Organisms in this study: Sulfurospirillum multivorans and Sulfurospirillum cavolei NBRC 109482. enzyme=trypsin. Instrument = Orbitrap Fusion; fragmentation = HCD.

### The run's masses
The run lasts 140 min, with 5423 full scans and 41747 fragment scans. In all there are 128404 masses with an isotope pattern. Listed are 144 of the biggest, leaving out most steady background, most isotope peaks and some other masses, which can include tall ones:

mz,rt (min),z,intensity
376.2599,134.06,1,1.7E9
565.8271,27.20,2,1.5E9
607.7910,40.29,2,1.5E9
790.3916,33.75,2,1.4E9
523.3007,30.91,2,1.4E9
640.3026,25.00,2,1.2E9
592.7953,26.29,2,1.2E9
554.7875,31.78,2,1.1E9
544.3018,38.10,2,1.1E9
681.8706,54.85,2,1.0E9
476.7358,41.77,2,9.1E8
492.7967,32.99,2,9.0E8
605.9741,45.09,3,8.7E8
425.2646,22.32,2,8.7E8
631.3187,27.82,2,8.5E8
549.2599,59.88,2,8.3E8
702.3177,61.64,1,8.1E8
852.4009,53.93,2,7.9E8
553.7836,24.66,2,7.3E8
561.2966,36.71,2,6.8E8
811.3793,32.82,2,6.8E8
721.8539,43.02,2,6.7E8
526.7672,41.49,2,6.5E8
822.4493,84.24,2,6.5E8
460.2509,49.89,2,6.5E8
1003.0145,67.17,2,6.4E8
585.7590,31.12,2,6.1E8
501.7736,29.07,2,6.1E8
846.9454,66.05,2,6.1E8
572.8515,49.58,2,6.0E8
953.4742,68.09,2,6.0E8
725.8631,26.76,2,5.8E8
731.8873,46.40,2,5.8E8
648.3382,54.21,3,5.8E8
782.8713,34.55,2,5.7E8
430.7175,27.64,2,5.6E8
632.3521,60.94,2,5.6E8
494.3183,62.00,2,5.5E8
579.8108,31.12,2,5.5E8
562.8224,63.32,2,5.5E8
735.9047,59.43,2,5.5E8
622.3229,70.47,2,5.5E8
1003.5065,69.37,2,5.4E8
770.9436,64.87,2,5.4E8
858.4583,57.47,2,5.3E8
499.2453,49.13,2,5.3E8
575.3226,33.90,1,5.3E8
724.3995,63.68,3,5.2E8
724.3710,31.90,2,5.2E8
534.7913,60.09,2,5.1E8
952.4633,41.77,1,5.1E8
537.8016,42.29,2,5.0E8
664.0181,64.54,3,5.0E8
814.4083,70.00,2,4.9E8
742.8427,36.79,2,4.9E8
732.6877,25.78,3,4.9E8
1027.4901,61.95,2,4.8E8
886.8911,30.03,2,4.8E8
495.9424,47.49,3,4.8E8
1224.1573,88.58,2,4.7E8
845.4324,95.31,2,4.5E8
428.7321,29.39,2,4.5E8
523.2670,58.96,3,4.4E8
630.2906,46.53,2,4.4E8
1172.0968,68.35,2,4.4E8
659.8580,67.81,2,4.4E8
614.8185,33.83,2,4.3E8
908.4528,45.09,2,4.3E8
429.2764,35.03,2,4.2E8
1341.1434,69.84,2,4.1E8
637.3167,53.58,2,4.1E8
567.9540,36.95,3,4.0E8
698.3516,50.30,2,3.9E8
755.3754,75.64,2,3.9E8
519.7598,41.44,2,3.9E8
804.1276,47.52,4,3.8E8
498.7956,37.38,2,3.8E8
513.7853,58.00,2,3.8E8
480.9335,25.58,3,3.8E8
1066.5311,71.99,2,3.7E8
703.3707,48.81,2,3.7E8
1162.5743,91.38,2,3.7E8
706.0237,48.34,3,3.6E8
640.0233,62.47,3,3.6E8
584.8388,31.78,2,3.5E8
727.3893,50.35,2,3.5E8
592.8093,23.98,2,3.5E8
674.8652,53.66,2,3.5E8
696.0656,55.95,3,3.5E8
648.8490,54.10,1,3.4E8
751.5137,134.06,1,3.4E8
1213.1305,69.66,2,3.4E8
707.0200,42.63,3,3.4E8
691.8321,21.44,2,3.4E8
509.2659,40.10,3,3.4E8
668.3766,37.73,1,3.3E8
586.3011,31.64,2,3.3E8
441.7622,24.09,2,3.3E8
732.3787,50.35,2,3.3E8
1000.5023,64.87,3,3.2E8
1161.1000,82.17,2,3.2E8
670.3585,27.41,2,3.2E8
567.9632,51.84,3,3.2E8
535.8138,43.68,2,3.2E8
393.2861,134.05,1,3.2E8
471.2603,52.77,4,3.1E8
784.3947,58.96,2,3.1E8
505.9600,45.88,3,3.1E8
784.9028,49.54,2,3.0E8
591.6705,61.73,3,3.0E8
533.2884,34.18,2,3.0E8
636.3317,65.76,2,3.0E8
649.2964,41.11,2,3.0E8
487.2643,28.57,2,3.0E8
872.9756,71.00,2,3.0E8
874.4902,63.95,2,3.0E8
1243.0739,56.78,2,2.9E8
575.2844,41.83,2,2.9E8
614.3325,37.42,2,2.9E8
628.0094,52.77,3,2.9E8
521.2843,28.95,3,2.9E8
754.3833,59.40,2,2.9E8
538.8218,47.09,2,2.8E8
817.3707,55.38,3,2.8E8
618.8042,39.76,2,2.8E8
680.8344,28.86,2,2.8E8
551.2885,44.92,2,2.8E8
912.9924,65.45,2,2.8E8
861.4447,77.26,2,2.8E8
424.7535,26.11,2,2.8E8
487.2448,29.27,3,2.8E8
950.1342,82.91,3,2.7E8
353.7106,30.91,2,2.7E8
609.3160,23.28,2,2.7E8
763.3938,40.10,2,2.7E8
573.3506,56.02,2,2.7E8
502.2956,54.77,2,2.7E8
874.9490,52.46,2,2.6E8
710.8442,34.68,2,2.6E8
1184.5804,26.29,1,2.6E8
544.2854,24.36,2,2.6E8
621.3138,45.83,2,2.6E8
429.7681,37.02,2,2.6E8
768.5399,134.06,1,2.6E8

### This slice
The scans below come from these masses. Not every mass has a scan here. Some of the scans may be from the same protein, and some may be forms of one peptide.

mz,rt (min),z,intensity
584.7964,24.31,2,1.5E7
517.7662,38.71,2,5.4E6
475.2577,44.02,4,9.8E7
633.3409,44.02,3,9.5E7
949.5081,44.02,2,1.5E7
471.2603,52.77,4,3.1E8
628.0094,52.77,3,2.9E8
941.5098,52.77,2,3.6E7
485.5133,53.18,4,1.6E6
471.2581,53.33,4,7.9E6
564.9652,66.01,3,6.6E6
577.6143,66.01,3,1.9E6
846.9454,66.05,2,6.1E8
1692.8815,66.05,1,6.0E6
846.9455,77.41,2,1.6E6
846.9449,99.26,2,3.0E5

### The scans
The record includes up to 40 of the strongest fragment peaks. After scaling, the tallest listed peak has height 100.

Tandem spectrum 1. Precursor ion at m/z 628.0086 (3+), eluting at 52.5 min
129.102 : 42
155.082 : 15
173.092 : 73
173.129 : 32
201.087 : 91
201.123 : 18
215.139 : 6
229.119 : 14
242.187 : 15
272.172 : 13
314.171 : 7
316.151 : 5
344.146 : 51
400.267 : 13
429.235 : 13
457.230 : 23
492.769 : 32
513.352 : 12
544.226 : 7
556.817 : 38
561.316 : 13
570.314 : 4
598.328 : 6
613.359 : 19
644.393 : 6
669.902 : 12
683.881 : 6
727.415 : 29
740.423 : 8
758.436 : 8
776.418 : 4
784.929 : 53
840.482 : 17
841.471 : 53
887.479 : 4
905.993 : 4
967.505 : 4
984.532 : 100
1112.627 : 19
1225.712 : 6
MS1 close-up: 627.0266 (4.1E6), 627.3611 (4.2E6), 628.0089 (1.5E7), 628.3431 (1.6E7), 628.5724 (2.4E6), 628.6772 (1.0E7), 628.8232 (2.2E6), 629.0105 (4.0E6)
Annotated peaks:
984.53 y8
201.09 b2
173.09 a2
784.93 y13 2+
841.47 y14 2+
344.15 internal LDD
556.82 y9 2+
492.77 y8 2+
727.42 y12 2+
457.23 internal LDDI
1112.63 y9
613.36 y10 2+
201.12 internal LD-CO
242.19 internal IK
229.12 internal LD
561.32 y14 3+
400.27 y3
272.17 y2
669.90 y11 2+
513.35 y4
758.44 y6
544.23 b5
314.17 b3
1225.71 y10
644.39 y5
905.99 y15 2+
967.51 y8-NH3
776.42 y13-NH3 2+
887.48 y7
Top hit: AELDDIIKPENMIKPR, probability 0.99
Protein: Aspartate ammonia-lyase (aspA2, A0AA86E0R0)

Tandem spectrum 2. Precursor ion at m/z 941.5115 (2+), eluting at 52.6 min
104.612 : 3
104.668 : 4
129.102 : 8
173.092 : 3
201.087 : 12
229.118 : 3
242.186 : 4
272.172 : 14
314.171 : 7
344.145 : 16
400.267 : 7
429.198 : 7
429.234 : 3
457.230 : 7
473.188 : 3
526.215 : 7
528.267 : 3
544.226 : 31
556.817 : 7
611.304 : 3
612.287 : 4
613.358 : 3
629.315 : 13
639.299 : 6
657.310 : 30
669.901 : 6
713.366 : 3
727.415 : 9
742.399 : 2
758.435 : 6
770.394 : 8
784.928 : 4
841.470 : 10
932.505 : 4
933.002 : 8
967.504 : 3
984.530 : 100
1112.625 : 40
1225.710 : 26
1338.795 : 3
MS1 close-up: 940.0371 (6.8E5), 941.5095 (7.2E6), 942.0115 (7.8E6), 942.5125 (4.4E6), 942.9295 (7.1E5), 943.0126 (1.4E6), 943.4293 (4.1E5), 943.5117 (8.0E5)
Same neutral mass as scan 1, at another charge and at about the same time. Recurring here: that scan's y9, y9 2+, y10, y10 2+, y11 2+, y12 2+, y13 2+ and y14 2+.
Annotated peaks:
984.53 y8
1112.63 y9
544.23 b5
657.31 b6
1225.71 y10
344.15 internal LDD
272.17 y2
629.32 a6
201.09 b2
841.47 y14 2+
727.42 y12 2+
770.39 b7
933.00 parent-NH3 2+
526.22 b5-H2O
429.20 b4
457.23 internal LDDI
314.17 b3
400.27 y3
556.82 y9 2+
758.44 y6
639.30 b6-H2O
669.90 y11 2+
242.19 internal IK
932.51 parent-H2O 2+
784.93 y13 2+
967.50 y8-NH3
613.36 y10 2+
1338.80 y11
173.09 a2
229.12 internal LD
473.19 internal ELDD
611.30 b11-NH3 2+
713.37 internal PENMIK
742.40 a7
Top hit: AELDDIIKPENMIKPR, probability 0.99
Protein: Aspartate ammonia-lyase (aspA2, A0AA86E0R0)

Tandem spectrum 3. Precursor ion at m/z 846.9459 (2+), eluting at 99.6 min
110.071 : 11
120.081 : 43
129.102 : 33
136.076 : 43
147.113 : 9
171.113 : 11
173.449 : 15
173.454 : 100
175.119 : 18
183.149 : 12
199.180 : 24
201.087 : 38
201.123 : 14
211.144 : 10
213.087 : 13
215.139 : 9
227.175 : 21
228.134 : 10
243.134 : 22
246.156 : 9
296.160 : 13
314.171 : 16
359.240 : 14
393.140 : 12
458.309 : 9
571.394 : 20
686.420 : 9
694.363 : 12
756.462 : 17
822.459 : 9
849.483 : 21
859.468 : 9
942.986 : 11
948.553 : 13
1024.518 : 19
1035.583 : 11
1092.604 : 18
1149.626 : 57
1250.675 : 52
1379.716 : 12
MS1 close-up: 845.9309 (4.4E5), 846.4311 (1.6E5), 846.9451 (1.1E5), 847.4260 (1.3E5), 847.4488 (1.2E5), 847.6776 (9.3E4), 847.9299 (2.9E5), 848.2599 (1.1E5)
Annotated peaks:
1149.63 y11
1250.68 y12
136.08 Imm-Y
201.09 b2
243.13 internal LE
849.48 y7
571.39 y5
1092.60 y10
175.12 y1
314.17 b3
359.24 y3
948.55 y8
296.16 b3-H2O
1379.72 y13
1035.58 y9
215.14 internal LE-CO
686.42 y6
246.16 y2
458.31 y4
Top hit: EALETGGSVYDIVLAR, probability 0.99
Protein: Aspartate ammonia-lyase (aspA2, A0AA86E0R0)

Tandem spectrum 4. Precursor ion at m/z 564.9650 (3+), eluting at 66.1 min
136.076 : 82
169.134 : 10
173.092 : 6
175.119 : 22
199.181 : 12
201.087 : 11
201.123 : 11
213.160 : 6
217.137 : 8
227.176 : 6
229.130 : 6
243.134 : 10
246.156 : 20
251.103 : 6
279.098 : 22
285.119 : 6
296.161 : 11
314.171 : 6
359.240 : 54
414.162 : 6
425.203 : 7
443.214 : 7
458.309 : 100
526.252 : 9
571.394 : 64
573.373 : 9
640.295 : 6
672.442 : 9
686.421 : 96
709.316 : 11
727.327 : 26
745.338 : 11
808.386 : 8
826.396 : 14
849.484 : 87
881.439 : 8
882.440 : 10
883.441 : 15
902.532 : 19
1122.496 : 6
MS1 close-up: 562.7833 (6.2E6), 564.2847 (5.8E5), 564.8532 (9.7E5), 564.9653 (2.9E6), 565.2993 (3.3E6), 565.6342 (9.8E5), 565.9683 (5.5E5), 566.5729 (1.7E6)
The same neutral mass as scan 3, in a different charge state, but 34 min earlier. Shared peaks include scan 3's b3, y1, y2, y3, y4, y5, y6 and y7.
Annotated peaks:
458.31 y4
686.42 y6
849.48 y7
136.08 Imm-Y
571.39 y5
359.24 y3
727.33 b8-H2O
175.12 y1
279.10 internal YD
246.16 y2
826.40 b9-H2O
201.09 b2
745.34 b8
296.16 b3-H2O
243.13 internal LE
526.25 b5-H2O
443.21 b4
425.20 b4-H2O
640.30 b7-H2O
1122.50 b11
173.09 a2
251.10 internal YD-CO
229.13 y2-NH3
213.16 internal IV
314.17 b3
Top hit: EALETGGSVYDIVLAR, probability 0.99
Protein: Aspartate ammonia-lyase (aspA2, A0AA86E0R0)

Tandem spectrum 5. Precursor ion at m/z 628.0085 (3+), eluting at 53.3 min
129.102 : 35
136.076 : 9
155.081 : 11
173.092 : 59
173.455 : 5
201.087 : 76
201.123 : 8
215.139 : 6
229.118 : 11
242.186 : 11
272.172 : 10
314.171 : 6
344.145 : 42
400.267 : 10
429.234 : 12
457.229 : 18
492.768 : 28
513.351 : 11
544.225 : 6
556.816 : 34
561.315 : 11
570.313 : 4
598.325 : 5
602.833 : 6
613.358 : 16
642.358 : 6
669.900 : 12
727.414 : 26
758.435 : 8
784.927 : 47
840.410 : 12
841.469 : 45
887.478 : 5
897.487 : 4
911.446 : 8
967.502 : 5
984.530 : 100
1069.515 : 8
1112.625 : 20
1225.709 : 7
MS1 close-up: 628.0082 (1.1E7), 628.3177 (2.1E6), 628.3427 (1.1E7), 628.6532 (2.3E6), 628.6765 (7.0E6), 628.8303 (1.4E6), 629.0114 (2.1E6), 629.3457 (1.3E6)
Same precursor as scan 1. Shared peaks include that scan's y9 2+, y10, y10 2+, y11 2+, y12 2+, y13 2+, y14 2+ and y14 3+.
Annotated peaks:
984.53 y8
201.09 b2
173.09 a2
784.93 y13 2+
841.47 y14 2+
344.15 internal LDD
556.82 y9 2+
492.77 y8 2+
727.41 y12 2+
1112.63 y9
457.23 internal LDDI
613.36 y10 2+
669.90 y11 2+
513.35 y4
561.32 y14 3+
242.19 internal IK
229.12 internal LD
272.17 y2
400.27 y3
758.44 y6
201.12 internal LD-CO
1225.71 y10
544.23 b5
314.17 b3
967.50 y8-NH3
887.48 y7
Top hit: AELDDIIKPENMIKPR, probability 0.99
Protein: Aspartate ammonia-lyase (aspA2, A0AA86E0R0)

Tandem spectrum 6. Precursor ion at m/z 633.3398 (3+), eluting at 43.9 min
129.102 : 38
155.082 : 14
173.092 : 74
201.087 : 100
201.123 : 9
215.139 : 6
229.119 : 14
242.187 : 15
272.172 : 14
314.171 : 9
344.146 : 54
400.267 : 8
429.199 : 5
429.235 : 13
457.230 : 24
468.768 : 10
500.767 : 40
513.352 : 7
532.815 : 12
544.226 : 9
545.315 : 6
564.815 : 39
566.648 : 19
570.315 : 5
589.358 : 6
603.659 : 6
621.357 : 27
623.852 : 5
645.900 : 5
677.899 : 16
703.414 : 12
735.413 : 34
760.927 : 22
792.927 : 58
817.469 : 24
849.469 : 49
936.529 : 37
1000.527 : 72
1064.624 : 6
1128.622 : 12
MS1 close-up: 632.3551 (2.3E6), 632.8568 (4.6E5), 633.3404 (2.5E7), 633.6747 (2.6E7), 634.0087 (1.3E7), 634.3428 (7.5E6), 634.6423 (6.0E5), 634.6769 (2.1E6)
Against scan 2, this peptide measures about 15.99 Da heavier. The peaks in common include scan 2's b2, b3, b4, b5, y2 and y3. Shifted by that mass, divided by the ion's charge: scan 2's y8 to 1000.53, y9 to 1128.62, y9 2+ to 564.82, y10 2+ to 621.36, y11 2+ to 677.90.
Annotated peaks:
201.09 b2
173.09 a2
1000.53 y8
792.93 y13 2+
344.15 internal LDD
849.47 y14 2+
500.77 y8 2+
564.82 y9 2+
936.53 y8-CH4SO
735.41 y12 2+
621.36 y10 2+
457.23 internal LDDI
817.47 y14-CH4SO 2+
760.93 y13-CH4SO 2+
566.65 y14 3+
677.90 y11 2+
242.19 internal IK
229.12 internal LD
272.17 y2
1128.62 y9
703.41 y12-CH4SO 2+
532.82 y9-CH4SO 2+
468.77 y8-CH4SO 2+
544.23 b5
314.17 b3
201.12 internal LD-CO
400.27 y3
513.35 y4
589.36 y10-CH4SO 2+
1064.62 y9-CH4SO
429.20 b4
645.90 y11-CH4SO 2+
Top hit: AELDDIIKPENM[+15.9949]IKPR, probability 0.99
Protein: Aspartate ammonia-lyase (aspA2, A0AA86E0R0)

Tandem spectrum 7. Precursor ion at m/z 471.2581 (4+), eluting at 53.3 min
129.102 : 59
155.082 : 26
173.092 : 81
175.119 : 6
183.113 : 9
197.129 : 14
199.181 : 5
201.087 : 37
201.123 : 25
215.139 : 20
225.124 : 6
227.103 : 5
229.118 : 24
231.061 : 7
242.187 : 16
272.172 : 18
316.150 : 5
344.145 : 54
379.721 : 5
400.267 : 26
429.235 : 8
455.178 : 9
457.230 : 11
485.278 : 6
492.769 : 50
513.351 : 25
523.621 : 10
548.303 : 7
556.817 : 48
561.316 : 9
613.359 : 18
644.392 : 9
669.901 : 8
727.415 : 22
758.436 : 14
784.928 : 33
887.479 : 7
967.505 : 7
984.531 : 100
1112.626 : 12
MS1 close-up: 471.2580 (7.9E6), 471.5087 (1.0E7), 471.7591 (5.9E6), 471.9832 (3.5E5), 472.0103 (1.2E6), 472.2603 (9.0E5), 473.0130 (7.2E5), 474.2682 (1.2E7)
Same neutral mass as scan 5, in a different charge state and at about the same time. Shared peaks include scan 5's y8 2+, y9, y9 2+, y10 2+, y11 2+, y12 2+, y13 2+ and y14 3+.
Annotated peaks:
984.53 y8
173.09 a2
344.15 internal LDD
492.77 y8 2+
556.82 y9 2+
201.09 b2
784.93 y13 2+
400.27 y3
201.12 internal LD-CO
513.35 y4
229.12 internal LD
727.42 y12 2+
272.17 y2
613.36 y10 2+
242.19 internal IK
758.44 y6
1112.63 y9
457.23 internal LDDI
523.62 y13 3+
644.39 y5
561.32 y14 3+
669.90 y11 2+
231.06 internal DD
887.48 y7
967.51 y8-NH3
548.30 y9-NH3 2+
485.28 y12 3+
175.12 y1
379.72 y6 2+
227.10 internal PE
Top hit: AELDDIIKPENMIKPR, probability 0.99
Protein: Aspartate ammonia-lyase (aspA2, A0AA86E0R0)

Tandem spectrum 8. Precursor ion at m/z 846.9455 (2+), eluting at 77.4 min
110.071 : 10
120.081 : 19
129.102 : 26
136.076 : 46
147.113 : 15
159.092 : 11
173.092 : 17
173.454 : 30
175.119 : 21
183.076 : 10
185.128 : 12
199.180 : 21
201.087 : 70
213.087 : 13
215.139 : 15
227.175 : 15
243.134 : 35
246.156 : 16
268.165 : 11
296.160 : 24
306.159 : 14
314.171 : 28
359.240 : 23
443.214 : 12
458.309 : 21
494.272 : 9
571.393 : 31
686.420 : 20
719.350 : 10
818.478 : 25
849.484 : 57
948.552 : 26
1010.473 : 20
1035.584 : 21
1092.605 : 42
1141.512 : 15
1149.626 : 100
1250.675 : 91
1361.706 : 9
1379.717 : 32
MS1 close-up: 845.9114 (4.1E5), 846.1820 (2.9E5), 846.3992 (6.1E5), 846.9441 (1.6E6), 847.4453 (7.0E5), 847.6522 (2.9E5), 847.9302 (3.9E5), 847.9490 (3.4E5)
Same precursor as scan 3, but 22 min earlier. Recurring here: scan 3's y6, y7, y8, y9, y10, y11, y12 and y13.
Annotated peaks:
1149.63 y11
1250.68 y12
201.09 b2
849.48 y7
136.08 Imm-Y
1092.61 y10
243.13 internal LE
1379.72 y13
571.39 y5
314.17 b3
948.55 y8
296.16 b3-H2O
359.24 y3
1035.58 y9
458.31 y4
175.12 y1
686.42 y6
173.09 a2
246.16 y2
215.14 internal LE-CO
443.21 b4
185.13 internal AL
183.08 b2-H2O
1361.71 y13-H2O
Top hit: EALETGGSVYDIVLAR, probability 0.99
Protein: Aspartate ammonia-lyase (aspA2, A0AA86E0R0)

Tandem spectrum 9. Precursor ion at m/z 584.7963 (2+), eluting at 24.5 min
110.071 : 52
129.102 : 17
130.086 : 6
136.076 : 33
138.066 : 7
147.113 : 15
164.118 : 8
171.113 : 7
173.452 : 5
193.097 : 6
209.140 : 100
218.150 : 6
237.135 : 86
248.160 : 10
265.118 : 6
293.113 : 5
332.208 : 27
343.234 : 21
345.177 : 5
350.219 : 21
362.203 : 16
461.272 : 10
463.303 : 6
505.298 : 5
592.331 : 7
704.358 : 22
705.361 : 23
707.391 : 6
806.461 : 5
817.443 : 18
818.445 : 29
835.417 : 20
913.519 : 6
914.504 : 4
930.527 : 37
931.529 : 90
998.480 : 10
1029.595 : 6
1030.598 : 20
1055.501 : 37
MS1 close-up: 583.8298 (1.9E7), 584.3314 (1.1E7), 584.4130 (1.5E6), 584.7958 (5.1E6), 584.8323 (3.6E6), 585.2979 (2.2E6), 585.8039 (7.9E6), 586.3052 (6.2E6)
Annotated peaks:
1055.50 y10
136.08 Imm-Y
835.42 y8
129.10 y1-H2O
147.11 y1
998.48 y9
171.11 b2
592.33 y6
218.15 y2
130.09 y1-NH3
345.18 y7-NH3 2+
505.30 y5
Top hit: IGYENSTSVAK, probability 0.99
Protein: Aspartate ammonia-lyase (aspA2, A0AA86E0R0)

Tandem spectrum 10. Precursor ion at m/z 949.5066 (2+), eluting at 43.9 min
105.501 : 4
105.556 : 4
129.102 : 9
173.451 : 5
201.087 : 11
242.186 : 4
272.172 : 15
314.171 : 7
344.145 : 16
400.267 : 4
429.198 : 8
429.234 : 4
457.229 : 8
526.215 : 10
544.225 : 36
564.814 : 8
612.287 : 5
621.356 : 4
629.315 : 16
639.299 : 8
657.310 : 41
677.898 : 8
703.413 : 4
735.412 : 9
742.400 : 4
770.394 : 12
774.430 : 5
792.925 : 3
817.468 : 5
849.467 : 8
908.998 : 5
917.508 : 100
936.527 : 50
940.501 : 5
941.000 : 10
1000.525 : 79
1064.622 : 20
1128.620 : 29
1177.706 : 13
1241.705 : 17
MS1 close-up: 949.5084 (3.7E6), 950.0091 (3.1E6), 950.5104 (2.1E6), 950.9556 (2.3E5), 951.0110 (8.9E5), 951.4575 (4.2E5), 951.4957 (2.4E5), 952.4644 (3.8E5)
Same neutral mass as scan 6, in a different charge state and at about the same time. Shared peaks include that scan's y8, y9, y9 2+, y10 2+, y11 2+, y12 2+, y13 2+ and y14 2+.
Annotated peaks:
917.51 parent-CH4SO 2+
1000.53 y8
936.53 y8-CH4SO
657.31 b6
544.23 b5
1128.62 y9
1064.62 y9-CH4SO
1241.71 y10
629.32 a6
344.15 internal LDD
272.17 y2
1177.71 y10-CH4SO
770.39 b7
201.09 b2
941.00 parent-NH3 2+
526.22 b5-H2O
735.41 y12 2+
849.47 y14 2+
429.20 b4
564.81 y9 2+
457.23 internal LDDI
677.90 y11 2+
639.30 b6-H2O
314.17 b3
940.50 parent-H2O 2+
774.43 y6
817.47 y14-CH4SO 2+
703.41 y12-CH4SO 2+
400.27 y3
242.19 internal IK
621.36 y10 2+
742.40 a7
792.93 y13 2+
Top hit: AELDDIIKPENM[+15.9949]IKPR, probability 0.99
Protein: Aspartate ammonia-lyase (aspA2, A0AA86E0R0)

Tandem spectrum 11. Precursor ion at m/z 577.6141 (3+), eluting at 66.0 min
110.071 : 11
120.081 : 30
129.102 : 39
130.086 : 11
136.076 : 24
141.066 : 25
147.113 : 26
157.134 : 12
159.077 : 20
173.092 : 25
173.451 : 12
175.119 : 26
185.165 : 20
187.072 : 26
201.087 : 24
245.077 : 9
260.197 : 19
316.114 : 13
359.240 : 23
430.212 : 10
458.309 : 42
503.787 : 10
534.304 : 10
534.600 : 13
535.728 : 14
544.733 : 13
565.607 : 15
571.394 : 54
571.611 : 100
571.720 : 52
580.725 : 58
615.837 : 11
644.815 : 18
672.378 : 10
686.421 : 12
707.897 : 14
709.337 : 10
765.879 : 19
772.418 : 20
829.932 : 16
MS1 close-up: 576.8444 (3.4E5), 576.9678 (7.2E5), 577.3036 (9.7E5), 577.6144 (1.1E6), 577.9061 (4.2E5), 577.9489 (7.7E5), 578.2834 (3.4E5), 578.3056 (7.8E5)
Annotated peaks:
571.61 parent-H2O 3+
571.39 y5
458.31 y4
175.12 y1
173.09 a2
201.09 b2
136.08 Imm-Y
359.24 y3
765.88 y14 2+
534.60 y15 3+
686.42 y6
709.34 y13 2+
Top hit: EALETGGSVYDIVLAR and a calcium ion in place of two protons (+37.947 Da), position not fixed by the fragments, probability 0.40
Protein: Aspartate ammonia-lyase (aspA2, A0AA86E0R0), if the peptide is right

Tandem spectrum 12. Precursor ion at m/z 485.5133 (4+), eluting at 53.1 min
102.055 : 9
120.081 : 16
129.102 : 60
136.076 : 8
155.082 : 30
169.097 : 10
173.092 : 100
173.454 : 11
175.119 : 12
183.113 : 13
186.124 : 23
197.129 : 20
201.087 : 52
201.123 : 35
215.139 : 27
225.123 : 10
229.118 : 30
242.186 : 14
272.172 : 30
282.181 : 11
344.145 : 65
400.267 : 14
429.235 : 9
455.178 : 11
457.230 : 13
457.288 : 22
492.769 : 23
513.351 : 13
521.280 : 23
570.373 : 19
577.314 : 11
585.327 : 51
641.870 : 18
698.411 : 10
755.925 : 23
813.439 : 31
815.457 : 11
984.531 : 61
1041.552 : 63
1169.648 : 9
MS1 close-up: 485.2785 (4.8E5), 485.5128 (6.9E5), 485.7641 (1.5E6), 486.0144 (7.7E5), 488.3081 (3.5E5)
Relative to scan 2, this peptide measures about 57.02 Da heavier. Shared peaks include that scan's b2 and y2. Moved by the same mass, divided by the ion's charge: that scan's y3 to 457.29, y6 to 815.46, y8 to 1041.55, y9 to 1169.65, y9 2+ to 585.33.
Annotated peaks:
173.09 a2
344.15 internal LDD
1041.55 y8
201.09 b2
585.33 y9 2+
201.12 internal LD-CO
813.44 y13 2+
229.12 internal LD
272.17 y2
755.93 y12 2+
521.28 y8 2+
457.29 y3
570.37 y4
641.87 y10 2+
242.19 internal IK
457.23 internal LDDI
175.12 y1
815.46 y6
698.41 y11 2+
1169.65 y9
102.06 Imm-E
Top hit: AELDDIIKPENMIK[+57.0215]PR, probability 0.60; else AELDDIIKPENM[+57.0215]IKPR, probability 0.10
The site of the modification is ambiguous.
Protein: Aspartate ammonia-lyase (aspA2, A0AA86E0R0), if the peptide is right

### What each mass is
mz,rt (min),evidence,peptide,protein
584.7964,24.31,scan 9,IGYENSTSVAK,aspA2
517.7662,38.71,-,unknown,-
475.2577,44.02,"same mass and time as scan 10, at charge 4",AELDDIIKPENM[+15.9949]IKPR,aspA2
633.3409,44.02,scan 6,AELDDIIKPENM[+15.9949]IKPR,aspA2
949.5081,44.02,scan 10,AELDDIIKPENM[+15.9949]IKPR,aspA2
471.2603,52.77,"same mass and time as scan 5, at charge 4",AELDDIIKPENMIKPR,aspA2
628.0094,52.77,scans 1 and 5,AELDDIIKPENMIKPR,aspA2
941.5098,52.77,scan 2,AELDDIIKPENMIKPR,aspA2
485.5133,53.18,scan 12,AELDDIIKPENMIK[+57.0215]PR (uncertain),"aspA2, if the peptide is right"
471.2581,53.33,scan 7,AELDDIIKPENMIKPR,aspA2
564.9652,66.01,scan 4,EALETGGSVYDIVLAR,aspA2
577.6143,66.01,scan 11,EALETGGSVYDIVLAR with a calcium ion in place of two protons (+37.947 Da) (unlocalised) (only a guess),"aspA2, if the peptide is right"
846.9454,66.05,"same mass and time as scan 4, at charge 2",EALETGGSVYDIVLAR,aspA2
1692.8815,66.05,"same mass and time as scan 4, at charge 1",EALETGGSVYDIVLAR,aspA2
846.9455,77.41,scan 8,EALETGGSVYDIVLAR,aspA2
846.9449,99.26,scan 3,EALETGGSVYDIVLAR,aspA2

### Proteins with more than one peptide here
- Scans 1, 2, 3, 4, 5, 6, 7, 8, 9 and 10: 3 peptides of Aspartate ammonia-lyase (aspA2, A0AA86E0R0). These scans cover residues 416-442 and 448-463 of its 468 residues. Scans 11 and 12 may belong here too.